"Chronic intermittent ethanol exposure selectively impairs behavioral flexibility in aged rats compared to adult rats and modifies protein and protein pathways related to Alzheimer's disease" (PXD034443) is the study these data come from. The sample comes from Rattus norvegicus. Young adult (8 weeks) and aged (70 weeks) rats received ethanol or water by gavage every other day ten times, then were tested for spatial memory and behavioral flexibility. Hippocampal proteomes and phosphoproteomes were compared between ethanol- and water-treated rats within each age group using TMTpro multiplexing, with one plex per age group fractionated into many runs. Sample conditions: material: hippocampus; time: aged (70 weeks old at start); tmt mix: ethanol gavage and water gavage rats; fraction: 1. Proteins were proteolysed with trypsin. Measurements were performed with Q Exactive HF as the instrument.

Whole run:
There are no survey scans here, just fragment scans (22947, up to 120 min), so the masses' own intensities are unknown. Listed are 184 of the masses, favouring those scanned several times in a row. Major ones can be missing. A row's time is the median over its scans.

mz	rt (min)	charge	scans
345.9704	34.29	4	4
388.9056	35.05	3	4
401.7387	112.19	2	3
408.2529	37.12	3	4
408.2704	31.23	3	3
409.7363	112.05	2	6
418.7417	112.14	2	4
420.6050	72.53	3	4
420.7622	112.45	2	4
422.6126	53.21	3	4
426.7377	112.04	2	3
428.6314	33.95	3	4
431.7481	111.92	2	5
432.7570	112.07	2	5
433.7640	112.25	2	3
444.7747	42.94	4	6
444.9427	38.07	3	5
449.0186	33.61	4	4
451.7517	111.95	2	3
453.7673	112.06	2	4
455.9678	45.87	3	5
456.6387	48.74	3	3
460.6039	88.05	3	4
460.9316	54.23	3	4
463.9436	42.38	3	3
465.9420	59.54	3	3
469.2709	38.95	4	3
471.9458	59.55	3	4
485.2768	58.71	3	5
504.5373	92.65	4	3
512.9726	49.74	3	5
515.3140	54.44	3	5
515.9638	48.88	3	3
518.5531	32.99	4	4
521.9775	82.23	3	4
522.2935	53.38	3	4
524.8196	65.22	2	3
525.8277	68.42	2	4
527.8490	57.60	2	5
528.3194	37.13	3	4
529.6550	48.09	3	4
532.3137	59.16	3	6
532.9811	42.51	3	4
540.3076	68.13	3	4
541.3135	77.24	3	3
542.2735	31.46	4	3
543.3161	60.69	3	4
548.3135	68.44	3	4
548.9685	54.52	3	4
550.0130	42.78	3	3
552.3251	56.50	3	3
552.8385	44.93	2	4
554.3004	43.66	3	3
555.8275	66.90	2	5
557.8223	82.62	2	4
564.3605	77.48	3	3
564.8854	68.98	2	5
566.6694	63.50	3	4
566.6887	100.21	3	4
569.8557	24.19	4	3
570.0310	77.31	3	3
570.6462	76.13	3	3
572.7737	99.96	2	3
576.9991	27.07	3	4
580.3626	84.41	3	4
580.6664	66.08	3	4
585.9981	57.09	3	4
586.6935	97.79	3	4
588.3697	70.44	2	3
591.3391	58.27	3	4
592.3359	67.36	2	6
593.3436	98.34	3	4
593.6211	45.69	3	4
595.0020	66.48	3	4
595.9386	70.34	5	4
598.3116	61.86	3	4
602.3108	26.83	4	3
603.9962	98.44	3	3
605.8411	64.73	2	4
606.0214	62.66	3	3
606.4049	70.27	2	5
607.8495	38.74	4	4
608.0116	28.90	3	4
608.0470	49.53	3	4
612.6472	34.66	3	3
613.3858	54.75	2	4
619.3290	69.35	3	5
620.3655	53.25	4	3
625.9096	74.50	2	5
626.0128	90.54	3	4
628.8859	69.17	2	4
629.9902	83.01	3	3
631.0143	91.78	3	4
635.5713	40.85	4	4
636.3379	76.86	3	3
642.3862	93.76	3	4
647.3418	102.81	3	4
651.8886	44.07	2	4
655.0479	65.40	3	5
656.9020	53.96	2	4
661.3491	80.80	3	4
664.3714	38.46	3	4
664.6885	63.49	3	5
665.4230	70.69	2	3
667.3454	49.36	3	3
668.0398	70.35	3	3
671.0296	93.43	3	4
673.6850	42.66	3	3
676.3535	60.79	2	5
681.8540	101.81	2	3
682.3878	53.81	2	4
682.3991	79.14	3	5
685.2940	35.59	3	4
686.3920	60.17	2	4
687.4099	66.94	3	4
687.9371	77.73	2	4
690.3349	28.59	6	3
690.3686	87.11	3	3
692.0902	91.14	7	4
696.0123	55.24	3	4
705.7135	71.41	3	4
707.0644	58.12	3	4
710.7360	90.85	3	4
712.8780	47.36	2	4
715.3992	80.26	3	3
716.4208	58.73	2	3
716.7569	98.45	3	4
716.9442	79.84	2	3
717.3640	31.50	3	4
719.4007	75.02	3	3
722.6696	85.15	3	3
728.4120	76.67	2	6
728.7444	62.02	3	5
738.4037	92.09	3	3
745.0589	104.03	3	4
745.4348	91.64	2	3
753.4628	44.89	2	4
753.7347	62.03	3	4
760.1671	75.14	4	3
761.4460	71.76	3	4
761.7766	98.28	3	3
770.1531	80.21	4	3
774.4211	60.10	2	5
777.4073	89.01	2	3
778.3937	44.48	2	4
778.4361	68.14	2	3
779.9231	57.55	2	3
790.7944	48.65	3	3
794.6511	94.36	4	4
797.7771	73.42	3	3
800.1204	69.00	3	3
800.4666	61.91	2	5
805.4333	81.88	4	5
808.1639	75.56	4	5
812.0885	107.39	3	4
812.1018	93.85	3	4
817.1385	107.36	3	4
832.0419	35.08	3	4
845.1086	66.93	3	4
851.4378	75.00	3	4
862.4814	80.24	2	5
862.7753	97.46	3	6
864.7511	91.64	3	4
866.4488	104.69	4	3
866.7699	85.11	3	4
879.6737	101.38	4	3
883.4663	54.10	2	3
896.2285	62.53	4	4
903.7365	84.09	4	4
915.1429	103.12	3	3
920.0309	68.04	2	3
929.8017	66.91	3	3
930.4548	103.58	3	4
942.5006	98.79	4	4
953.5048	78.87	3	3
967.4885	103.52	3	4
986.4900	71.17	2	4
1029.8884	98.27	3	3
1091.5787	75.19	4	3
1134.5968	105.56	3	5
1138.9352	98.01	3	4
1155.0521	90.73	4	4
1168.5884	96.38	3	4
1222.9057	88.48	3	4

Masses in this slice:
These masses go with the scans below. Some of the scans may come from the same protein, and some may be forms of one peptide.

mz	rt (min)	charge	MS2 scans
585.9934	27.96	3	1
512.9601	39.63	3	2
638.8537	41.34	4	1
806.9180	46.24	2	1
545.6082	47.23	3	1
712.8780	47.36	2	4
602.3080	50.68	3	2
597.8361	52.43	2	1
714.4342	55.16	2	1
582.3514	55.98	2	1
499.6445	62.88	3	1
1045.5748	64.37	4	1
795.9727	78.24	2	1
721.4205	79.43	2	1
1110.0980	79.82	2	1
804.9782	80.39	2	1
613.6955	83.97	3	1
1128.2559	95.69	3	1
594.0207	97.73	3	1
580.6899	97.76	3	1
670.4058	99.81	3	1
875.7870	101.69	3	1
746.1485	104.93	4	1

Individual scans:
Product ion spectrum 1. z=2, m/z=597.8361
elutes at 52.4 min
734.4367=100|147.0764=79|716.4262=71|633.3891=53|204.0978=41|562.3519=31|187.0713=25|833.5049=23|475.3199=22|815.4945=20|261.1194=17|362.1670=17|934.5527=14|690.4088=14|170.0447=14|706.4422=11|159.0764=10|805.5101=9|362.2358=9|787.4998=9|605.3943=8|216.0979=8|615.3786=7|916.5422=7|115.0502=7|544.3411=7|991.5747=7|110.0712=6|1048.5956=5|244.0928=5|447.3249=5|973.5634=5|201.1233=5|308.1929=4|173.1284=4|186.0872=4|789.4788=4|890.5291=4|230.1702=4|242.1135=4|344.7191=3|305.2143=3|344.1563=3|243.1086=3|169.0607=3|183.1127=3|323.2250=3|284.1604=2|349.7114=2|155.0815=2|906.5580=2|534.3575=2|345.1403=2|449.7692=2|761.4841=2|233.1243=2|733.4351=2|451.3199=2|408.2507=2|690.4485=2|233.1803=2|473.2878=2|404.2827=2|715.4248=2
Explained peaks: 147.0764 is y1+ +Q; 204.0978 is y2+ +G; 261.1194 is y3+ +G; 362.1670 is y4+ +T; 362.2358 is b1+ +[TMTpro]-G; 475.3199 is b2+ +L; 562.3519 is b3+ +S; 633.3891 is b4+ +A; 734.4367 is b5+ +T; 833.5049 is b6+ +V; 934.5527 is b7+ +T; 991.5747 is b8+ +G; 1048.5956 is b9+ +G; 186.0872 is y2-H2O+; 187.0713 is y2-NH3+; 243.1086 is y3-H2O+; 244.0928 is y3-NH3+; 344.1563 is y4-H2O+; 345.1403 is y4-NH3+; 544.3411 is b3-H2O+; 615.3786 is b4-H2O+; 716.4262 is b5-H2O+; 815.4945 is b6-H2O+; 916.5422 is b7-H2O+; 973.5634 is b8-H2O+; 447.3249 is a2+; 534.3575 is a3+; 605.3943 is a4+; 706.4422 is a5+; 805.5101 is a6+; 906.5580 is a7+; 115.0502 is internal-GG; 159.0764 is internal-SA; 173.1284 is internal-LS-CO; 183.1127 is internal-LS-H2O; 201.1233 is internal-LS; 216.0979 is internal-TGG; 305.2143 is whole tag
Proposed peptide: [TMTpro]-GLSATVTGGQ
Conf.: firm
Source protein: Myelin proteolipid protein (Plp1, P60203)

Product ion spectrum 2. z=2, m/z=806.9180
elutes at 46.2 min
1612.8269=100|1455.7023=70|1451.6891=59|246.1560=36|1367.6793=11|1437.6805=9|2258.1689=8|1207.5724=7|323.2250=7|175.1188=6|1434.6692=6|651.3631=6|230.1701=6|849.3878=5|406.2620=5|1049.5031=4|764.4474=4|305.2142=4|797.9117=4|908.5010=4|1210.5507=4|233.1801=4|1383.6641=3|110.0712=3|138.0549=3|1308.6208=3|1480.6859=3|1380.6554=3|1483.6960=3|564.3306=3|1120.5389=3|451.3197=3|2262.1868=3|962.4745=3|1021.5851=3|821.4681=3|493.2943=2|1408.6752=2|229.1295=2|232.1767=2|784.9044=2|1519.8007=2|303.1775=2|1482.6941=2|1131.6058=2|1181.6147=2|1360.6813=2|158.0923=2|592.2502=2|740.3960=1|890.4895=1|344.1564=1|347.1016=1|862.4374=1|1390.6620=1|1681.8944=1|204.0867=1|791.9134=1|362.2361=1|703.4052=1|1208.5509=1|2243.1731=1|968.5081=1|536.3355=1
Explained peaks: 175.1188 is y1+ +R; 246.1560 is y2+ +A; 592.2502 is y5+ +C[Carbamidomethyl]AD; 849.3878 is y8+ +GSL; 962.4745 is y9+ +I; 1049.5031 is y10+ +S; 1120.5389 is y11+ +A; 1207.5724 is y12+ +S; 406.2620 is b1+ +[TMTpro]-T; 493.2943 is b2+ +S; 564.3306 is b3+ +A; 651.3631 is b4+ +S; 764.4474 is b5+ +I; 821.4681 is b6+ +G; 908.5010 is b7+ +S; 1021.5851 is b8+ +L; 1181.6147 is b9+ +C[Carbamidomethyl]; 1367.6793 is b11+ +AD; 158.0923 is y1-NH3+; 229.1295 is y2-NH3+; 344.1564 is y3-NH3+; 890.4895 is b7-H2O+; 536.3355 is a3+; 797.9117 is prec-H2O++; 1612.8269 is prec+; 347.1016 is internal-C[Carbamidomethyl]AD; 305.2142 is whole tag
Proposed peptide: [TMTpro]-TSASIGSLC[Carbamidomethyl]ADAR
Conf.: firm
Source protein: Myelin proteolipid protein (Plp1, P60203)

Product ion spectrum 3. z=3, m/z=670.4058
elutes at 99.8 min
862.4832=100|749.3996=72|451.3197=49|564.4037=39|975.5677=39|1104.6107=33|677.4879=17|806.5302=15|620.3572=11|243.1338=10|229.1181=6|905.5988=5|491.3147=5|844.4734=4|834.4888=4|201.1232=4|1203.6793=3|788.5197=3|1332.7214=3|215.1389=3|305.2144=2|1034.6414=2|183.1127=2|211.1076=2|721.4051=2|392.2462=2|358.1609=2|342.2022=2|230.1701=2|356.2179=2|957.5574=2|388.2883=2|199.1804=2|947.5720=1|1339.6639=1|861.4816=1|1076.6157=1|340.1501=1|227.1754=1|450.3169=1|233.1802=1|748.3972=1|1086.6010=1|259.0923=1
Explained peaks: 451.3197 is y1+ +K[TMTpro]; 564.4037 is y2+ +L; 677.4879 is y3+ +L; 806.5302 is y4+ +E; 905.5988 is y5+ +V; 1034.6414 is y6+ +E; 392.2462 is b1+ +[TMTpro]-S; 491.3147 is b2+ +V; 620.3572 is b3+ +E; 749.3996 is b4+ +E; 862.4832 is b5+ +L; 975.5677 is b6+ +L; 1104.6107 is b7+ +E; 1203.6793 is b8+ +V; 1332.7214 is b9+ +E; 788.5197 is y4-H2O+; 844.4734 is b5-H2O+; 957.5574 is b6-H2O+; 1086.6010 is b7-H2O+; 721.4051 is a4+; 834.4888 is a5+; 947.5720 is a6+; 1076.6157 is a7+; 199.1804 is internal-LL-CO; 201.1232 is internal-VE-CO; 211.1076 is internal-VE-H2O; 215.1389 is internal-EL-CO; 227.1754 is internal-LL; 229.1181 is internal-VE; 243.1338 is internal-EL; 259.0923 is internal-EE; 340.1501 is internal-VEE-H2O; 342.2022 is internal-LEV; 356.2179 is internal-ELL; 358.1609 is internal-VEE; 305.2144 is whole tag
Proposed peptide: [TMTpro]-SVEELLEVELLK[TMTpro]
Conf.: firm
Source protein: Kinectin 1 (Ktn1, A0A8I6A4W2)

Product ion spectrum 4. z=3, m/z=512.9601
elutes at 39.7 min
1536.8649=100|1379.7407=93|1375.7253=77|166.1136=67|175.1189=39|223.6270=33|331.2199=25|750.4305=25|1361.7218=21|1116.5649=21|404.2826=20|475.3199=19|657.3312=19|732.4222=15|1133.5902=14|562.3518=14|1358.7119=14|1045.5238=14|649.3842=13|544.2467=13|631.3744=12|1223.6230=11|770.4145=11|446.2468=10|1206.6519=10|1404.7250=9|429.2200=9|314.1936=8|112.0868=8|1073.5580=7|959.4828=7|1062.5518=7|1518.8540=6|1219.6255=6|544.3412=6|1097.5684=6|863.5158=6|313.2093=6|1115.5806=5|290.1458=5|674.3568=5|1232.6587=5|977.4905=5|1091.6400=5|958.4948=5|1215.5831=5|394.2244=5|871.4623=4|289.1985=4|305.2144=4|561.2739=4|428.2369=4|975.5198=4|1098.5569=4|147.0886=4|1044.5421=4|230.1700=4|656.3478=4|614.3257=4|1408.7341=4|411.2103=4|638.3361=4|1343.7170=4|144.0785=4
Explained peaks: 175.1189 is y1+ +R; 331.2199 is y2+ +R; 166.1136 is y2++; 446.2468 is y3+ +D; 223.6270 is y3++; 561.2739 is y4+ +D; 674.3568 is y5+ +L; 394.2244 is y6++ +L; 975.5198 is y8+ +ST; 1062.5518 is y9+ +S; 1133.5902 is y10+ +A; 404.2826 is b1+ +[TMTpro]-V; 475.3199 is b2+ +A; 562.3518 is b3+ +S; 649.3842 is b4+ +S; 750.4305 is b5+ +T; 863.5158 is b6+ +L; 1206.6519 is b9+ +LDD; 313.2093 is y2-H2O+; 314.1936 is y2-NH3+; 428.2369 is y3-H2O+; 429.2200 is y3-NH3+; 544.2467 is y4-NH3+; 656.3478 is y5-H2O+; 657.3312 is y5-NH3+; 770.4145 is y6-NH3+; 871.4623 is y7-NH3+; 958.4948 is y8-NH3+; 1044.5421 is y9-H2O+; 1045.5238 is y9-NH3+; 1115.5806 is y10-H2O+; 1116.5649 is y10-NH3+; 544.3412 is b3-H2O+; 631.3744 is b4-H2O+; 732.4222 is b5-H2O+; 1536.8649 is prec+; 112.0868 is imm(R-NH3); 305.2144 is whole tag
Proposed peptide: [TMTpro]-VASSTLLDDRR
Conf.: firm
Source protein: General vesicular transport factor p115 (Uso1, P41542)

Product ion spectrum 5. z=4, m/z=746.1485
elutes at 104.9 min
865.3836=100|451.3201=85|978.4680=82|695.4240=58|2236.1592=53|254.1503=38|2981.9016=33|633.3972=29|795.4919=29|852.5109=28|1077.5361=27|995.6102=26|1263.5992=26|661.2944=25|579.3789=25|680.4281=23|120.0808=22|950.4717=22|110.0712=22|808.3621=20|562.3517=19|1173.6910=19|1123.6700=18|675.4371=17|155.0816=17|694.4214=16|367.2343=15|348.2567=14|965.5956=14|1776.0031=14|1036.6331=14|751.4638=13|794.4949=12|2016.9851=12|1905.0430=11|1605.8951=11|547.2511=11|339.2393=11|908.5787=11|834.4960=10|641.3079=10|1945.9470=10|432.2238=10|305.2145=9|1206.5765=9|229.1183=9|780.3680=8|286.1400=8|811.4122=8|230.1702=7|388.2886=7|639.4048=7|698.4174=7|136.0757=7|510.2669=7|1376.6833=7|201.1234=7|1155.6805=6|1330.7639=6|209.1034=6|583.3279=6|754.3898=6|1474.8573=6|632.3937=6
Explained peaks: nothing assigned
Proposed peptide: no peptide assigned

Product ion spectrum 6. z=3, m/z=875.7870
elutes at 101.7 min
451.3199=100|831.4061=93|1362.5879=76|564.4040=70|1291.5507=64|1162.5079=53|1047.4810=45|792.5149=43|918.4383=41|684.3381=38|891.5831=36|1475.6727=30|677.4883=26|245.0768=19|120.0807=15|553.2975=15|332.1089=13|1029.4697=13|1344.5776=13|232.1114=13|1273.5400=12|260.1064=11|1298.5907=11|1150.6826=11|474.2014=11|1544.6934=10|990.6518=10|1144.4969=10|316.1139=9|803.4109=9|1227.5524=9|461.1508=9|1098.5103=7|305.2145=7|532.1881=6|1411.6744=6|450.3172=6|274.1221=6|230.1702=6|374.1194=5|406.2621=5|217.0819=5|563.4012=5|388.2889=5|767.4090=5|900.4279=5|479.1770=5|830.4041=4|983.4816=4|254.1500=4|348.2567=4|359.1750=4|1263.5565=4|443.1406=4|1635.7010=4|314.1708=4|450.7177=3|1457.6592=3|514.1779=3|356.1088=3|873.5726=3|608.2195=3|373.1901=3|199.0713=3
Explained peaks: 451.3199 is y1+ +K[TMTpro]; 564.4040 is y2+ +L; 677.4883 is y3+ +L; 792.5149 is y4+ +D; 891.5831 is y5+ +V; 990.6518 is y6+ +V; 1150.6826 is y7+ +C[Carbamidomethyl]; 406.2621 is b1+ +[TMTpro]-T; 553.2975 is b2+ +M[Oxidation]; 684.3381 is b3+ +M; 831.4061 is b4+ +F; 918.4383 is b5+ +S; 1047.4810 is b6+ +E; 1162.5079 is b7+ +D; 1291.5507 is b8+ +E; 1362.5879 is b9+ +A; 1475.6727 is b10+ +L; 1635.7010 is b11+ +C[Carbamidomethyl]; 873.5726 is y5-H2O+; 767.4090 is b4-CH4SO+; 900.4279 is b5-H2O+; 983.4816 is b6-CH4SO+; 1029.4697 is b6-H2O+; 1098.5103 is b7-CH4SO+; 1144.4969 is b7-H2O+; 1227.5524 is b8-CH4SO+; 1273.5400 is b8-H2O+; 1298.5907 is b9-CH4SO+; 1344.5776 is b9-H2O+; 1411.6744 is b10-CH4SO+; 1457.6592 is b10-H2O+; 803.4109 is a4+; 1263.5565 is a8+; 199.0713 is internal-SE-H2O; 217.0819 is internal-SE; 232.1114 is internal-C[Carbamidomethyl]V-CO; 245.0768 is internal-ED; 260.1064 is internal-C[Carbamidomethyl]V; 274.1221 is internal-LC[Carbamidomethyl]; 314.1708 is internal-EAL; 316.1139 is internal-DEA; 332.1089 is internal-SED; 356.1088 is internal-EDE-H2O; 359.1750 is internal-C[Carbamidomethyl]VV; 373.1901 is internal-LC[Carbamidomethyl]V; 374.1194 is internal-EDE; 461.1508 is internal-SEDE; 474.2014 is internal-EALC[Carbamidomethyl]; 479.1770 is internal-FSED; 120.0807 is imm(F); 305.2145 is whole tag
Proposed peptide: [TMTpro]-TM[Oxidation]MFSEDEALC[Carbamidomethyl]VVDLLK[TMTpro]
Conf.: firm
Source protein: Kinectin 1 (Ktn1, A0A8I6A4W2)

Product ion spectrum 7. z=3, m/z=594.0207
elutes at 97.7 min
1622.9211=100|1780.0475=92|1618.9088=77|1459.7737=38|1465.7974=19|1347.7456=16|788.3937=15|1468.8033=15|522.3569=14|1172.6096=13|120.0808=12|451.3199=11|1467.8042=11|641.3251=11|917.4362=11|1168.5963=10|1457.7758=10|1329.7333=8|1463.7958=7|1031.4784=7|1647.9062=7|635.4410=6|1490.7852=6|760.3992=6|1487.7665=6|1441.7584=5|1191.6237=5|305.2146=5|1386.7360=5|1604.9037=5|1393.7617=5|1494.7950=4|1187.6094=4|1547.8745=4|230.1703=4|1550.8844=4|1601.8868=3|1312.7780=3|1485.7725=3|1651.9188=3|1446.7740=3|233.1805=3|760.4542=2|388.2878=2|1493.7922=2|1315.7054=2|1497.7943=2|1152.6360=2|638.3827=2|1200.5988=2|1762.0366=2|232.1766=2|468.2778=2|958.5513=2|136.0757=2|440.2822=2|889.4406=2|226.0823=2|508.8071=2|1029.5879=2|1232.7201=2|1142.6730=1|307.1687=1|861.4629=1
Explained peaks: 451.3199 is y1+ +K[TMTpro]; 958.5513 is y6+; 1029.5879 is y7+ +A; 1142.6730 is y8+ +L; 1312.7780 is y10+ +GL; 468.2778 is b1+ +[TMTpro]-Y; 638.3827 is b3+ +GL; 1329.7333 is b10+; 440.2822 is a1+; 1780.0475 is prec+; 136.0757 is imm(Y); 305.2146 is whole tag
Proposed peptide: [TMTpro]-YGLLASILGDK[TMTpro] + a sodium ion in place of a proton (+21.982 Da) (site open)
Conf.: speculative
Source protein: NADH dehydrogenase [ubiquinone] 1 alpha subcomplex subunit 10, mitochondrial (Ndufa10, Q561S0), if the peptide is right

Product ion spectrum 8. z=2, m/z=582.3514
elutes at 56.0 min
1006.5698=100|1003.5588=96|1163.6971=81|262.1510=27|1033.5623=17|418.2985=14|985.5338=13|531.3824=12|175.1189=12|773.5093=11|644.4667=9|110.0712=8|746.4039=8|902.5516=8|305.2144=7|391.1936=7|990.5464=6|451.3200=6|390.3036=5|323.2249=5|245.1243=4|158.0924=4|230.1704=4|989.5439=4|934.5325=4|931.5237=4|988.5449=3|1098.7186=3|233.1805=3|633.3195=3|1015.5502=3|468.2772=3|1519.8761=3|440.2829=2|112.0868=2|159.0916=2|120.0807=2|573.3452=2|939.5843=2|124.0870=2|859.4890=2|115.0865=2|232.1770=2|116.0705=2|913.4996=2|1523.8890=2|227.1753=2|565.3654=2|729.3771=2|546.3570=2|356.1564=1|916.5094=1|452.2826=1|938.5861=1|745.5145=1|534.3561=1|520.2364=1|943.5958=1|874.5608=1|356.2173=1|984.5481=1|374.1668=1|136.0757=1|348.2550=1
Explained peaks: 175.1189 is y1+ +R; 262.1510 is y2+ +S; 391.1936 is y3+ +E; 520.2364 is y4+ +E; 633.3195 is y5+ +L; 746.4039 is y6+ +L; 418.2985 is b1+ +[TMTpro]-I; 531.3824 is b2+ +L; 644.4667 is b3+ +L; 773.5093 is b4+ +E; 902.5516 is b5+ +E; 158.0924 is y1-NH3+; 245.1243 is y2-NH3+; 374.1668 is y3-NH3+; 729.3771 is y6-NH3+; 390.3036 is a1+; 745.5145 is a4+; 874.5608 is a5+; 573.3452 is prec-H2O++; 1163.6971 is prec+; 356.2173 is internal-LLE; 112.0868 is imm(R-NH3); 305.2144 is whole tag
Proposed peptide: [TMTpro]-ILLEESR
Conf.: good
Competing matches: [TMTpro]-LLLEESR, speculative
Source protein: RB1-inducible coiled-coil protein 1 (Rb1cc1, D3ZHK4)

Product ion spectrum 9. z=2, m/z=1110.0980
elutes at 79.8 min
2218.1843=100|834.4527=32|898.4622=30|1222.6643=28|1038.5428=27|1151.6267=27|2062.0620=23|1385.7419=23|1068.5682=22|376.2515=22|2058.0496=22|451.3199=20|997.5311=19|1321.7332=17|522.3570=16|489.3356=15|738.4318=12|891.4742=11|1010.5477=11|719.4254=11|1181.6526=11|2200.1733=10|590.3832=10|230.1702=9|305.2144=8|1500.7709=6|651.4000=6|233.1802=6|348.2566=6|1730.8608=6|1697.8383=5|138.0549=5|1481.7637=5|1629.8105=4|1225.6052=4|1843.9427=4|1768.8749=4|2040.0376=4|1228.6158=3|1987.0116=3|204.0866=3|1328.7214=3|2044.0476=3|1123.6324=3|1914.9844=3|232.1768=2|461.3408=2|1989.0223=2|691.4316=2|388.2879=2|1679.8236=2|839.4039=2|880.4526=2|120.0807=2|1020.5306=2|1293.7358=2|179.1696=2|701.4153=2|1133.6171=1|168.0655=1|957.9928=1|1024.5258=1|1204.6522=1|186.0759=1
Explained peaks: 451.3199 is y1+ +K[TMTpro]; 522.3570 is y2+ +A; 651.4000 is y3+ +E; 738.4318 is y4+ +S; 898.4622 is y5+ +C[Carbamidomethyl]; 997.5311 is y6+ +V; 1068.5682 is y7+ +A; 1181.6526 is y8+ +L; 1328.7214 is y9+ +F; 1385.7419 is y10+ +G; 1500.7709 is y11+ +D; 1629.8105 is y12+ +E; 1730.8608 is y13+ +T; 1843.9427 is y14+ +L; 376.2515 is b1+ +[TMTpro]-A; 489.3356 is b2+ +L; 590.3832 is b3+ +T; 719.4254 is b4+ +E; 834.4527 is b5+ +D; 891.4742 is b6+ +G; 1038.5428 is b7+ +F; 1151.6267 is b8+ +L; 1222.6643 is b9+ +A; 1321.7332 is b10+ +V; 1481.7637 is b11+ +C[Carbamidomethyl]; 1697.8383 is b13+ +SE; 1768.8749 is b14+ +A; 880.4526 is y5-H2O+; 701.4153 is b4-H2O+; 1020.5306 is b7-H2O+; 1133.6171 is b8-H2O+; 1204.6522 is b9-H2O+; 1679.8236 is b13-H2O+; 348.2566 is a1+; 461.3408 is a2+; 691.4316 is a4+; 1010.5477 is a7+; 1123.6324 is a8+; 1293.7358 is a10+; 120.0807 is imm(F); 305.2144 is whole tag
Proposed peptide: [TMTpro]-ALTEDGFLAVC[Carbamidomethyl]SEAK[TMTpro]
Conf.: firm
Source protein: Asparagine synthetase [glutamine-hydrolyzing] (Asns, P49088)

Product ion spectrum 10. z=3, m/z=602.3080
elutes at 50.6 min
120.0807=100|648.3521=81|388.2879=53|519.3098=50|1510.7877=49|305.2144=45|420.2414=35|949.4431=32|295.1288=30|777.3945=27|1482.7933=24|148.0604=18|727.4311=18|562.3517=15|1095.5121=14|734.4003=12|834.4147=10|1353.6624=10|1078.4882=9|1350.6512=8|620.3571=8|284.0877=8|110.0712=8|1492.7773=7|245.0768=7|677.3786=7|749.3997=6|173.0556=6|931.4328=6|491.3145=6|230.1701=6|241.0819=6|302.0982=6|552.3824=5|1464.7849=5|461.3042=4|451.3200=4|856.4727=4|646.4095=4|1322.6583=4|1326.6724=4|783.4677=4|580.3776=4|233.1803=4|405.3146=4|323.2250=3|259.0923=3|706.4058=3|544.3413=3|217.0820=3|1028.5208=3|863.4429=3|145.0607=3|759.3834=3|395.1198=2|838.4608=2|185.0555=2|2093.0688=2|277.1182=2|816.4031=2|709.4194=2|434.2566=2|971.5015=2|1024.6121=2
Explained peaks: 148.0604 is y1+ +E; 295.1288 is y2+ +F; 727.4311 is y3+ +K[TMTpro]; 856.4727 is y4+ +E; 971.5015 is y5+ +D; 1028.5208 is y6+ +G; 420.2414 is b1+ +[TMTpro]-D; 519.3098 is b2+ +V; 648.3521 is b3+ +E; 777.3945 is b4+ +E; 834.4147 is b5+ +G; 949.4431 is b6+ +D; 1078.4882 is b7+ +E; 1510.7877 is b8+ +K[TMTpro]; 277.1182 is y2-H2O+; 709.4194 is y3-H2O+; 838.4608 is y4-H2O+; 759.3834 is b4-H2O+; 816.4031 is b5-H2O+; 931.4328 is b6-H2O+; 1492.7773 is b8-H2O+; 491.3145 is a2+; 620.3571 is a3+; 749.3997 is a4+; 1482.7933 is a8+; 145.0607 is internal-GD-CO; 173.0556 is internal-GD; 217.0820 is internal-DE-CO; 241.0819 is internal-EE-H2O; 245.0768 is internal-DE; 259.0923 is internal-EE; 284.0877 is internal-EGD-H2O; 302.0982 is internal-EGD; 544.3413 is internal-EK[TMTpro]-H2O; 552.3824 is internal-K[TMTpro]F-CO; 562.3517 is internal-EK[TMTpro]; 580.3776 is internal-K[TMTpro]F; 677.3786 is internal-DEK[TMTpro]; 734.4003 is internal-GDEK[TMTpro]; 120.0807 is imm(F); 305.2144 is whole tag
Proposed peptide: [TMTpro]-DVEEGDEK[TMTpro]FE
Conf.: firm
Source protein: Ribosome maturation protein SBDS (Sbds, Q5RK30)

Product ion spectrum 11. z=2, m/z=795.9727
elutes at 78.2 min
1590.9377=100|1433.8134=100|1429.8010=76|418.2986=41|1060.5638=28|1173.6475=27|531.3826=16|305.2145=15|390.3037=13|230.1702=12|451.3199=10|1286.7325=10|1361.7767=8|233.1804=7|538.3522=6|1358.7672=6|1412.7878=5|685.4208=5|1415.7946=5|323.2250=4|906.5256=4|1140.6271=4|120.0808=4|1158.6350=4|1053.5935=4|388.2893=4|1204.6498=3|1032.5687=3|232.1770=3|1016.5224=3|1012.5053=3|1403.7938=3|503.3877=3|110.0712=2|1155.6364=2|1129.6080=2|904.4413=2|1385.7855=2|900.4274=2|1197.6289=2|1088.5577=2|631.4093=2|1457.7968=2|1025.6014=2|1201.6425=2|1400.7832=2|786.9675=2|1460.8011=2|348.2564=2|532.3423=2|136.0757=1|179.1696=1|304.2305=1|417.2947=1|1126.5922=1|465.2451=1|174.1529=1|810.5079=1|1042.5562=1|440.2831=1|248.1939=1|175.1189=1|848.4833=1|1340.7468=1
Explained peaks: 451.3199 is y1+ +K[TMTpro]; 538.3522 is y2+ +S; 685.4208 is y3+ +F; 848.4833 is y4+ +Y; 1060.5638 is y6+ +ET[Dehydrated]; 1173.6475 is y7+ +I; 418.2986 is b1+ +[TMTpro]-L; 531.3826 is b2+ +I; 906.5256 is b5+ +ET[Dehydrated]Y; 1053.5935 is b6+ +F; 1140.6271 is b7+ +S; 1042.5562 is y6-H2O+; 1155.6364 is y7-H2O+; 390.3037 is a1+; 503.3877 is a2+; 1025.6014 is a6+; 786.9675 is prec-H2O++; 1590.9377 is prec+; 120.0808 is imm(F); 136.0757 is imm(Y); 305.2145 is whole tag
Proposed peptide: [TMTpro]-LIET[Dehydrated]YFSK[TMTpro]
Conf.: tentative
Competing matches: [TMTpro]-LIE[Dehydrated]TYFSK[TMTpro], speculative
Source protein: Myelin proteolipid protein (Plp1, P60203)

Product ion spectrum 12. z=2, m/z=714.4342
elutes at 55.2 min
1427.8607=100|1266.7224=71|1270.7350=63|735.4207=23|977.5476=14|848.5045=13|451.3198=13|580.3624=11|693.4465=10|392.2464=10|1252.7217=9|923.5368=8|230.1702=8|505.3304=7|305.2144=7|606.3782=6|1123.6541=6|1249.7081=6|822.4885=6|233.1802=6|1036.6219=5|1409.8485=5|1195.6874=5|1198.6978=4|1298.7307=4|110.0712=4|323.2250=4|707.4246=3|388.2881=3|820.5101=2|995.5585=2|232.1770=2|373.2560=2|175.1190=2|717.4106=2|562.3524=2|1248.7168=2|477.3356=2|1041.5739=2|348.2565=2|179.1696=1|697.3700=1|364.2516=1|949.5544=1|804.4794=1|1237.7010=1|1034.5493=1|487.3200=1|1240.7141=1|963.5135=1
Explained peaks: 451.3198 is y1+ +K[TMTpro]; 580.3624 is y2+ +E; 693.4465 is y3+ +I; 822.4885 is y4+ +E; 923.5368 is y5+ +T; 1036.6219 is y6+ +L; 392.2464 is b1+ +[TMTpro]-S; 505.3304 is b2+ +L; 606.3782 is b3+ +T; 735.4207 is b4+ +E; 848.5045 is b5+ +I; 977.5476 is b6+ +E; 562.3524 is y2-H2O+; 804.4794 is y4-H2O+; 487.3200 is b2-H2O+; 717.4106 is b4-H2O+; 364.2516 is a1+; 477.3356 is a2+; 707.4246 is a4+; 820.5101 is a5+; 949.5544 is a6+; 1427.8607 is prec+; 305.2144 is whole tag
Proposed peptide: [TMTpro]-SLTEIEK[TMTpro]
Conf.: firm
Source protein: Huntingtin interacting protein 1 (Hip1, A0ABK0LGQ7)

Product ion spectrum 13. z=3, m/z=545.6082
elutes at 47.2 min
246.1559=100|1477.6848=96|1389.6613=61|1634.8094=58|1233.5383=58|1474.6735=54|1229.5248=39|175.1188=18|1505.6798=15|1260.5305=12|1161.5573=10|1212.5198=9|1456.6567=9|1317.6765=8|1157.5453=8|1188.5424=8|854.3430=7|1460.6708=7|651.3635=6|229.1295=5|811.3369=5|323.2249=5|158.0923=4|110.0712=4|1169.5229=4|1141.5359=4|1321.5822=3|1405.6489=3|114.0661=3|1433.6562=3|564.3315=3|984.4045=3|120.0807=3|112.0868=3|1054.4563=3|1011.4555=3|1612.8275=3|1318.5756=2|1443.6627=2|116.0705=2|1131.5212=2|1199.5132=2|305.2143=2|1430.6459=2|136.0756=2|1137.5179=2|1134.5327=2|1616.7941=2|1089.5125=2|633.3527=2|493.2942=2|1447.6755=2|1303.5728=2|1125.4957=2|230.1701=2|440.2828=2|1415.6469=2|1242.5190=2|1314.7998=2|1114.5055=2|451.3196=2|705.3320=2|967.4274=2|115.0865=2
Explained peaks: 175.1188 is y1+ +R; 246.1559 is y2+ +A; 493.2942 is b2+ +[TMTpro]-TS; 564.3315 is b3+ +A; 651.3635 is b4+ +S; 1389.6613 is b11+; 158.0923 is y1-NH3+; 229.1295 is y2-NH3+; 854.3430 is y8-NH3+; 967.4274 is y9-NH3+; 1054.4563 is y10-NH3+; 1125.4957 is y11-NH3+; 1212.5198 is y12-NH3+; 633.3527 is b4-H2O+; 1634.8094 is prec+; 112.0868 is imm(R-NH3); 305.2143 is whole tag
Proposed peptide: [TMTpro]-TSASIGSLC[Carbamidomethyl]ADAR with a sodium ion in place of a proton (+21.982 Da); the site is not settled
Conf.: tentative
Source protein: Myelin proteolipid protein (Plp1, P60203), if the peptide is right

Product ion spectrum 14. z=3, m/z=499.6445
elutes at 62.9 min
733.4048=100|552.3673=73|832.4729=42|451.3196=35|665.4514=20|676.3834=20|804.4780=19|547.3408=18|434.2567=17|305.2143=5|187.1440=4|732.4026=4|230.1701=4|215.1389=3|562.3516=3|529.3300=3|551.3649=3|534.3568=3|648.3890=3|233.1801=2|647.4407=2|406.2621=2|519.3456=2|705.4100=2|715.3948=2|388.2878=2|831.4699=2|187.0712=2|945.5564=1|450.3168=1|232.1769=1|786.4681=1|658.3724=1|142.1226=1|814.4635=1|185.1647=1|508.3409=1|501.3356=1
Explained peaks: 451.3196 is y1+ +K[TMTpro]; 552.3673 is y2+ +T; 665.4514 is y3+ +I; 434.2567 is b1+ +[TMTpro]-E; 547.3408 is b2+ +L; 676.3834 is b3+ +E; 733.4048 is b4+ +G; 832.4729 is b5+ +V; 945.5564 is b6+ +I; 534.3568 is y2-H2O+; 647.4407 is y3-H2O+; 529.3300 is b2-H2O+; 658.3724 is b3-H2O+; 715.3948 is b4-H2O+; 814.4635 is b5-H2O+; 406.2621 is a1+; 519.3456 is a2+; 648.3890 is a3+; 705.4100 is a4+; 804.4780 is a5+; 187.0712 is internal-EG; 187.1440 is internal-IT-CO; 215.1389 is internal-IT; 305.2143 is whole tag
Proposed peptide: [TMTpro]-ELEGVITK[TMTpro]
Conf.: firm
Source protein: General vesicular transport factor p115 (Uso1, P41542)

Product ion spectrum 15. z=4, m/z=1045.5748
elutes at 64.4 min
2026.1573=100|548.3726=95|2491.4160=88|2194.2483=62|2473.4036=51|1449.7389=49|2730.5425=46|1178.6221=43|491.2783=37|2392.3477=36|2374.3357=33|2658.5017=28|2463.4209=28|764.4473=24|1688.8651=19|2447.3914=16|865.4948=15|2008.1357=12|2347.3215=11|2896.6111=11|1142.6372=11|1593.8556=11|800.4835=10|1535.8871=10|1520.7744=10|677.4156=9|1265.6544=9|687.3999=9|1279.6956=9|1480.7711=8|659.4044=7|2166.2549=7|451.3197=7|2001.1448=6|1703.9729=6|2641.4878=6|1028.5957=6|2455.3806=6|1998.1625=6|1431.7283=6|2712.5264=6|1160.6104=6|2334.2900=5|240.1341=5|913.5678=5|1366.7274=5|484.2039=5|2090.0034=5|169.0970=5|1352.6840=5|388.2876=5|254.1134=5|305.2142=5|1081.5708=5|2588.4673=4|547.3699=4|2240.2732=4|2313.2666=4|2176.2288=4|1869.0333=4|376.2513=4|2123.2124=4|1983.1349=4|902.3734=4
Explained peaks: nothing assigned
Proposed peptide: no reliable match

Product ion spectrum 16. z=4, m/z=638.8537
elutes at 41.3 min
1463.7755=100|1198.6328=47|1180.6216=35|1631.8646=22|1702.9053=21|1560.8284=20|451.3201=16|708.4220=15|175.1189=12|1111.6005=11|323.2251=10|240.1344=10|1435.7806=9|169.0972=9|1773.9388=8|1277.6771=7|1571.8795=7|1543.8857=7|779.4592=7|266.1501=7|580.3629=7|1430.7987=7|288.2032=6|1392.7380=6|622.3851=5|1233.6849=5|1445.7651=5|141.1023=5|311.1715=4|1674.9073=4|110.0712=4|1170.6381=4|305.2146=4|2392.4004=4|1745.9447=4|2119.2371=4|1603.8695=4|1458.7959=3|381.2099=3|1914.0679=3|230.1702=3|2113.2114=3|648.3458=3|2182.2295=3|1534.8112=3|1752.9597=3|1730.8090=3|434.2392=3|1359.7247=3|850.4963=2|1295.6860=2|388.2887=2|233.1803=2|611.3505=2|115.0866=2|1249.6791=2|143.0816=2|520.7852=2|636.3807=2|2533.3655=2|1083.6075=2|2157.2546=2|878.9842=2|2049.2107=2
Explained peaks: 451.3201 is y1+ +K[TMTpro]; 580.3629 is y2+ +E; 708.4220 is y4+ +AG; 779.4592 is y5+ +A; 850.4963 is y6+ +A; 520.7852 is b7++; 1111.6005 is b8+ +A; 1198.6328 is b9+ +S; 1295.6860 is b10+ +P; 648.3458 is b10++; 1392.7380 is b11+ +P; 1463.7755 is b12+ +A; 1560.8284 is b13+ +P; 1631.8646 is b14+ +A; 1702.9053 is b15+ +A; 1773.9388 is b16+ +A; 1180.6216 is b9-H2O+; 1277.6771 is b10-H2O+; 1445.7651 is b12-H2O+; 1083.6075 is a8+; 1170.6381 is a9+; 1435.7806 is a12+; 1603.8695 is a14+; 1674.9073 is a15+; 1745.9447 is a16+; 115.0866 is internal-AA-CO; 141.1023 is internal-PA-CO; 143.0816 is internal-AA; 169.0972 is internal-PA; 240.1344 is internal-PAA; 266.1501 is internal-PPA; 311.1715 is internal-APAA; 434.2392 is internal-PPAPA; 305.2146 is whole tag
Proposed peptide: [TMTpro]-RPC[Carbamidomethyl]GPPAASPPAPAAAAAGEK[TMTpro]
Conf.: firm
Source protein: Proline rich 18 (Prr18, A0A8I6AGM4)

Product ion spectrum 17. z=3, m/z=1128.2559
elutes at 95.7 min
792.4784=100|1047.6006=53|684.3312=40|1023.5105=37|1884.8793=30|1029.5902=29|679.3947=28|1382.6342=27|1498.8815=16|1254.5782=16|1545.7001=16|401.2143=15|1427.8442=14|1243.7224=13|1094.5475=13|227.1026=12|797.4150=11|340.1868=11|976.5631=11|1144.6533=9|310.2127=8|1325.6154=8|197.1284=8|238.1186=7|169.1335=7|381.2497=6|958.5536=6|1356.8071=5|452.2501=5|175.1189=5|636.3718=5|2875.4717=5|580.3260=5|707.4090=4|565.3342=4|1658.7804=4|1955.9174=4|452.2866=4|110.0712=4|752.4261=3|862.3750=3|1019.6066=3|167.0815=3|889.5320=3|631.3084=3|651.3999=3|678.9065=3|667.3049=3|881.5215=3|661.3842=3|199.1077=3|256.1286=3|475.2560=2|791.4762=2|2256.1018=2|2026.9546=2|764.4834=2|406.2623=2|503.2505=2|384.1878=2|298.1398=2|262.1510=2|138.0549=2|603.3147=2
Explained peaks: 175.1189 is y1+ +R; 401.2143 is y3+ +PE; 684.3312 is y6+ +PGE; 797.4150 is y7+ +L; 1023.5105 is y9+ +PE; 1094.5475 is y10+ +A; 1254.5782 is y11+ +C[Carbamidomethyl]; 1325.6154 is y12+ +A; 1382.6342 is y13+ +G; 1545.7001 is y14+ +Y; 1658.7804 is y15+ +L; 1884.8793 is y17+ +PE; 1955.9174 is y18+ +A; 2026.9546 is y19+ +A; 406.2623 is b1+ +[TMTpro]-T; 580.3260 is b3+ +SS; 679.3947 is b4+ +V; 792.4784 is b5+ +L; 889.5320 is b6+ +P; 976.5631 is b7+ +S; 1047.6006 is b8+ +A; 1144.6533 is b9+ +P; 1243.7224 is b10+ +V; 1356.8071 is b11+ +L; 1427.8442 is b12+ +A; 1498.8815 is b13+ +A; 384.1878 is y3-NH3+; 667.3049 is y6-NH3+; 503.2505 is y9-H2O++; 661.3842 is b4-H2O+; 958.5536 is b7-H2O+; 1029.5902 is b8-H2O+; 651.3999 is a4+; 764.4834 is a5+; 1019.6066 is a8+; 169.1335 is internal-PV-CO; 197.1284 is internal-PV; 199.1077 is internal-PE-CO; 227.1026 is internal-PE; 238.1186 is internal-PSA-H2O; 256.1286 is internal-PSA; 298.1398 is internal-APE; 310.2127 is internal-VLP; 340.1868 is internal-PEL; 381.2497 is internal-APVL; 452.2501 is internal-PSAPV; 452.2866 is internal-PVLAA; 565.3342 is internal-PSAPVL; 631.3084 is internal-PELYGA
Proposed peptide: [TMTpro]-TSSVLPSAPVLAAPELYGAC[Carbamidomethyl]APELPGEPER
Conf.: firm
Source protein: RB1-inducible coiled-coil protein 1 (Rb1cc1, D3ZHK4)

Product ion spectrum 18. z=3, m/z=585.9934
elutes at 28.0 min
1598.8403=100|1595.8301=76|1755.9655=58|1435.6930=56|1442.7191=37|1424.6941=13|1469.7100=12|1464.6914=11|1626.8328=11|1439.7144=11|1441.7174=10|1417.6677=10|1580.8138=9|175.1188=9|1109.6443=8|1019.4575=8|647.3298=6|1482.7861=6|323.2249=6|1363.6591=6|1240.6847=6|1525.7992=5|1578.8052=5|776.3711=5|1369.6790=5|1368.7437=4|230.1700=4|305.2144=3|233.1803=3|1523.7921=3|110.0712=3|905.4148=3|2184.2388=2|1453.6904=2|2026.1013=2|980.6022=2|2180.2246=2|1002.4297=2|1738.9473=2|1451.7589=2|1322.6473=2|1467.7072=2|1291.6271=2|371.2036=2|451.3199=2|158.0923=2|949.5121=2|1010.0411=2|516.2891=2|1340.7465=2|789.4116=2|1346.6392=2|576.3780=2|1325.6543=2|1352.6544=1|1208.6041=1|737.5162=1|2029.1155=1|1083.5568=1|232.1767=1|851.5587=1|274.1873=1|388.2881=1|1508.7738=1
Explained peaks: 175.1188 is y1+ +R; 274.1873 is y2+ +V; 516.2891 is y4+ +QN; 647.3298 is y5+ +M; 776.3711 is y6+ +E; 905.4148 is y7+ +E; 1019.4575 is y8+ +N; 737.5162 is b1+ +[TMTpro]-K[TMTpro]; 851.5587 is b2+ +N; 980.6022 is b3+ +E; 1109.6443 is b4+ +E; 1240.6847 is b5+ +M; 1368.7437 is b6+ +Q; 1482.7861 is b7+ +N; 158.0923 is y1-NH3+; 371.2036 is y3-NH3+; 1002.4297 is y8-NH3+; 1340.7465 is a6+; 1755.9655 is prec+; 305.2144 is whole tag
Proposed peptide: [TMTpro]-K[TMTpro]NEEMQNVR
Conf.: good
Source protein: RB1-inducible coiled-coil protein 1 (Rb1cc1, D3ZHK4)

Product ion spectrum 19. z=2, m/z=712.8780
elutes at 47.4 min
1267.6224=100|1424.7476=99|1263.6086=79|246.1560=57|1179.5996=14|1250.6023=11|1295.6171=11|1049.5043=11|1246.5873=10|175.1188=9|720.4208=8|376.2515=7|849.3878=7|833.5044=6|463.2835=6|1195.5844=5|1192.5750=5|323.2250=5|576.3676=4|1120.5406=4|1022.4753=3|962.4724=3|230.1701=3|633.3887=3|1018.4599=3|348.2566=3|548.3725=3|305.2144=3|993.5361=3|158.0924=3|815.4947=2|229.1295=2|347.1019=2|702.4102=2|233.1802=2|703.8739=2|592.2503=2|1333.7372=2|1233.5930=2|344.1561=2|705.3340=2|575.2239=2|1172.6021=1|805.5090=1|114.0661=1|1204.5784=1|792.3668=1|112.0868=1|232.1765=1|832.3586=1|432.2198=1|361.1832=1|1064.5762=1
Compared with scan 2, the neutral mass is about 188.08 Da lighter. Recurring here: that scan's y1+, y2+, y5+, y8+, y9+ and y10+. Moved by the same mass: that scan's b3+ to 376.2515 (b1+ here), b4+ to 463.2835 (b2+ here), b5+ to 576.3676 (b3+ here), b6+ to 633.3887 (b4+ here), b7+ to 720.4208 (b5+ here).
Explained peaks: 175.1188 is y1+ +R; 246.1560 is y2+ +A; 361.1832 is y3+ +D; 432.2198 is y4+ +A; 592.2503 is y5+ +C[Carbamidomethyl]; 705.3340 is y6+ +L; 792.3668 is y7+ +S; 849.3878 is y8+ +G; 962.4724 is y9+ +I; 1049.5043 is y10+ +S; 376.2515 is b1+ +[TMTpro]-A; 463.2835 is b2+ +S; 576.3676 is b3+ +I; 633.3887 is b4+ +G; 720.4208 is b5+ +S; 833.5044 is b6+ +L; 993.5361 is b7+ +C[Carbamidomethyl]; 1064.5762 is b8+ +A; 1179.5996 is b9+ +D; 158.0924 is y1-NH3+; 229.1295 is y2-NH3+; 344.1561 is y3-NH3+; 575.2239 is y5-NH3+; 832.3586 is y8-NH3+; 702.4102 is b5-H2O+; 815.4947 is b6-H2O+; 348.2566 is a1+; 548.3725 is a3+; 805.5090 is a6+; 703.8739 is prec-H2O++; 1424.7476 is prec+; 347.1019 is internal-C[Carbamidomethyl]AD; 112.0868 is imm(R-NH3); 305.2144 is whole tag
Proposed peptide: [TMTpro]-ASIGSLC[Carbamidomethyl]ADAR
Conf.: firm
Source protein: Myelin proteolipid protein (Plp1, P60203)

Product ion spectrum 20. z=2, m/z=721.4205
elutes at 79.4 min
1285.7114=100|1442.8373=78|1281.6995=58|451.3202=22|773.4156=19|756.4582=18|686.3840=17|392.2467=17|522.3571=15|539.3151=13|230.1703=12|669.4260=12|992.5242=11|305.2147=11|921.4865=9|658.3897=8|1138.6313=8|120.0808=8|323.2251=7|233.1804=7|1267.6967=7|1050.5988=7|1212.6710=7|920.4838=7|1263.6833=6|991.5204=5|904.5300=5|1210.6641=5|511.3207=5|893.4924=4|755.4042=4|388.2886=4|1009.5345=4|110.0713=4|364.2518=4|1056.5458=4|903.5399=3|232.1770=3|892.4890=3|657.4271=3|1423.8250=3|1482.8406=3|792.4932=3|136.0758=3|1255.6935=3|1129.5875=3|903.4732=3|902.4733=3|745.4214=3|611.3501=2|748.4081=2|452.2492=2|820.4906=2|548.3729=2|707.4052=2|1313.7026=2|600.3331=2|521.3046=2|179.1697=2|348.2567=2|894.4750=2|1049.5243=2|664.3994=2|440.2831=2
Explained peaks: 451.3202 is y1+ +K[TMTpro]; 522.3571 is y2+ +A; 669.4260 is y3+ +F; 756.4582 is y4+ +S; 1050.5988 is y6+ +FF; 392.2467 is b1+ +[TMTpro]-S; 539.3151 is b2+ +F; 686.3840 is b3+ +F; 773.4156 is b4+ +S; 920.4838 is b5+ +F; 991.5204 is b6+ +A; 521.3046 is b2-H2O+; 755.4042 is b4-H2O+; 902.4733 is b5-H2O+; 364.2518 is a1+; 511.3207 is a2+; 658.3897 is a3+; 745.4214 is a4+; 892.4890 is a5+; 120.0808 is imm(F); 305.2147 is whole tag; 903.4732 is b5-H2O+ 13C
Proposed peptide: [TMTpro]-SFFSFAK[TMTpro]
Conf.: firm
Source protein: Vesicle amine transport 1-like (Vat1l, M0R3N4)

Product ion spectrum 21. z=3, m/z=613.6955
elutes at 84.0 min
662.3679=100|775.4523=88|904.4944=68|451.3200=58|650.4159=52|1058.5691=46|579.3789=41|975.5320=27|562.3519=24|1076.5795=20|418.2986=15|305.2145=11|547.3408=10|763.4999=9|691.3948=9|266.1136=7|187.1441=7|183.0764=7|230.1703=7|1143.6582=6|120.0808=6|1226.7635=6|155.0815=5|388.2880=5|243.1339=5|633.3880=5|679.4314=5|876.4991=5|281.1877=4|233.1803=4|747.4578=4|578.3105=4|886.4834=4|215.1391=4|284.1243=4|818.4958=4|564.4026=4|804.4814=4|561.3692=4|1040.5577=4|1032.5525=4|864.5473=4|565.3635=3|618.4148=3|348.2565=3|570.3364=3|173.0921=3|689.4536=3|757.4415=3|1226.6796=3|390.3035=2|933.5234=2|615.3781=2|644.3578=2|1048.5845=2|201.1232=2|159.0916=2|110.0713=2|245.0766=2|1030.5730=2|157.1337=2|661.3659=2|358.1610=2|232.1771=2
Explained peaks: 451.3200 is y1+ +K[TMTpro]; 579.3789 is y2+ +Q; 650.4159 is y3+ +A; 763.4999 is y4+ +L; 864.5473 is y5+ +T; 418.2986 is b1+ +[TMTpro]-I; 547.3408 is b2+ +E; 662.3679 is b3+ +D; 775.4523 is b4+ +L; 904.4944 is b5+ +E; 975.5320 is b6+ +A; 1076.5795 is b7+ +T; 561.3692 is y2-H2O+; 562.3519 is y2-NH3+; 633.3880 is y3-NH3+; 644.3578 is b3-H2O+; 757.4415 is b4-H2O+; 886.4834 is b5-H2O+; 1058.5691 is b7-H2O+; 390.3035 is a1+; 747.4578 is a4+; 876.4991 is a5+; 1048.5845 is a7+; 155.0815 is internal-AT-H2O; 173.0921 is internal-AT; 187.1441 is internal-TL-CO; 215.1391 is internal-TL; 243.1339 is internal-LE; 245.0766 is internal-ED; 358.1610 is internal-EDL; 305.2145 is whole tag
Proposed peptide: [TMTpro]-IEDLEATLAQK[TMTpro]
Conf.: firm
Source protein: Janus kinase and microtubule interacting protein 2 (Jakmip2, A0A0G2JT21)

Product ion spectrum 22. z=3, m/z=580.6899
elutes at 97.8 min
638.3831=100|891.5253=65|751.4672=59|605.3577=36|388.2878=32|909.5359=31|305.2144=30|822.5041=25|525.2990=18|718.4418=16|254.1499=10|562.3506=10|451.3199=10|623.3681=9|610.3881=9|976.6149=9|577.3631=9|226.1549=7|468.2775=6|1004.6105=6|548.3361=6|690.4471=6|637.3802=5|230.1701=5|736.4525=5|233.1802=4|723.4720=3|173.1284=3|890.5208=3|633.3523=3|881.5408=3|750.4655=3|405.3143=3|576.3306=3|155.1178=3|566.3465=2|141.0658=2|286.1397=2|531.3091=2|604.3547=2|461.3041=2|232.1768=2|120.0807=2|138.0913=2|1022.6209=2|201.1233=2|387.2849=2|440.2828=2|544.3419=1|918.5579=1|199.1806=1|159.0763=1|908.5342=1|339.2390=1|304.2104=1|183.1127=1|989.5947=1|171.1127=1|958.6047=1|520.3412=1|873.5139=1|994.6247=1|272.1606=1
Explained peaks: nothing assigned
Proposed peptide: no confident match

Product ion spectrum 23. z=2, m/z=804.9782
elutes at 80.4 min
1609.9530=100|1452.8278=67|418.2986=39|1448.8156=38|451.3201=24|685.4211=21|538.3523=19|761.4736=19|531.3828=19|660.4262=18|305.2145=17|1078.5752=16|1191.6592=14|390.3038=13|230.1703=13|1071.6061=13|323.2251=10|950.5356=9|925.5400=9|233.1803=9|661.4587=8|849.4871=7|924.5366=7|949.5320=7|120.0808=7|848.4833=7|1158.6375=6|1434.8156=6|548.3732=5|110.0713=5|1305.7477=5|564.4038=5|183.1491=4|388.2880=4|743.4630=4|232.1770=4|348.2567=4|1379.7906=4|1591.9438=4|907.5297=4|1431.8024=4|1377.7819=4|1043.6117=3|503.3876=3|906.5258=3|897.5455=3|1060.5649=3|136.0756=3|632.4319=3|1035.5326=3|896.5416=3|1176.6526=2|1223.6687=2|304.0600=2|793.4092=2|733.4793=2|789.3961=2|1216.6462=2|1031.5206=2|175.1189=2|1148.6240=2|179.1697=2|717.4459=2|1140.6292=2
Explained peaks: 451.3201 is y1+ +K[TMTpro]; 538.3523 is y2+ +S; 685.4211 is y3+ +F; 848.4833 is y4+ +Y; 949.5320 is y5+ +T; 1078.5752 is y6+ +E; 1191.6592 is y7+ +I; 418.2986 is b1+ +[TMTpro]-L; 531.3828 is b2+ +I; 660.4262 is b3+ +E; 761.4736 is b4+ +T; 924.5366 is b5+ +Y; 1071.6061 is b6+ +F; 1158.6375 is b7+ +S; 1060.5649 is y6-H2O+; 743.4630 is b4-H2O+; 906.5258 is b5-H2O+; 1140.6292 is b7-H2O+; 390.3038 is a1+; 503.3876 is a2+; 632.4319 is a3+; 733.4793 is a4+; 896.5416 is a5+; 1043.6117 is a6+; 120.0808 is imm(F); 136.0756 is imm(Y); 305.2145 is whole tag; 849.4871 is y4+ 13C; 897.5455 is a5+ 13C
Proposed peptide: [TMTpro]-LIETYFSK[TMTpro]
Conf.: firm
Source protein: Myelin proteolipid protein (Plp1, P60203)

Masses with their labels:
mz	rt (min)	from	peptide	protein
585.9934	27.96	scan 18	[TMTpro]-K[TMTpro]NEEMQNVR	Rb1cc1
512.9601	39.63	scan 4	[TMTpro]-VASSTLLDDRR	Uso1
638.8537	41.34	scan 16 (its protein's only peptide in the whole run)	[TMTpro]-RPC[Carbamidomethyl]GPPAASPPAPAAAAAGEK[TMTpro]	Prr18 (rests on one peptide)
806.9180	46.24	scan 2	[TMTpro]-TSASIGSLC[Carbamidomethyl]ADAR	Plp1
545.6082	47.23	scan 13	[TMTpro]-TSASIGSLC[Carbamidomethyl]ADAR plus a sodium ion in place of a proton (+21.982 Da), site not determined (only a guess)	Plp1, if the peptide is right
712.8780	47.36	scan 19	[TMTpro]-ASIGSLC[Carbamidomethyl]ADAR	Plp1
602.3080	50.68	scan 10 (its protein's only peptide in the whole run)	[TMTpro]-DVEEGDEK[TMTpro]FE	Sbds (rests on one peptide)
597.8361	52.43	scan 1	[TMTpro]-GLSATVTGGQ	Plp1
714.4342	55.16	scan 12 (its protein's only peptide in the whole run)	[TMTpro]-SLTEIEK[TMTpro]	Hip1 (rests on one peptide)
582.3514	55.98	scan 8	[TMTpro]-ILLEESR	Rb1cc1
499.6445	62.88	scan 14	[TMTpro]-ELEGVITK[TMTpro]	Uso1
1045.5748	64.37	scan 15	unassigned	-
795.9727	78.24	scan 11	[TMTpro]-LIET[Dehydrated]YFSK[TMTpro] (site uncertain)	Plp1
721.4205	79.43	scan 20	[TMTpro]-SFFSFAK[TMTpro]	Vat1l
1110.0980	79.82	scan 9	[TMTpro]-ALTEDGFLAVC[Carbamidomethyl]SEAK[TMTpro]	Asns
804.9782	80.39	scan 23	[TMTpro]-LIETYFSK[TMTpro]	Plp1
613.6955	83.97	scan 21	[TMTpro]-IEDLEATLAQK[TMTpro]	Jakmip2
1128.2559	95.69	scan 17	[TMTpro]-TSSVLPSAPVLAAPELYGAC[Carbamidomethyl]APELPGEPER	Rb1cc1
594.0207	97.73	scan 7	[TMTpro]-YGLLASILGDK[TMTpro] and a sodium ion in place of a proton (+21.982 Da), position not fixed by the fragments (only a guess)	Ndufa10, if the peptide is right
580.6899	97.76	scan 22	unassigned	-
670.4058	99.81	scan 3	[TMTpro]-SVEELLEVELLK[TMTpro]	Ktn1
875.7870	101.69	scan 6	[TMTpro]-TM[Oxidation]MFSEDEALC[Carbamidomethyl]VVDLLK[TMTpro]	Ktn1
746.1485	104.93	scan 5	unassigned	-

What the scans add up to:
- Scans 1, 2, 11, 19 and 23: 4 peptides of Myelin proteolipid protein (Plp1, P60203). These scans cover residues 46-53, 112-121 and 193-205 of its 277 residues. Scan 13 may belong here too.
- Scans 3 and 6: 2 peptides of Kinectin 1 (Ktn1, A0A8I6A4W2). These scans cover residues 295-311 and 814-825 of its 1325 residues.
- Scans 4 and 14: 2 peptides of General vesicular transport factor p115 (Uso1, P41542). These scans cover residues 30-40 and 619-626 of its 959 residues.
- Scans 8, 17 and 18: 3 peptides of RB1-inducible coiled-coil protein 1 (Rb1cc1, D3ZHK4). These scans cover residues 1072-1078, 1309-1317 and 1390-1419 of its 1588 residues.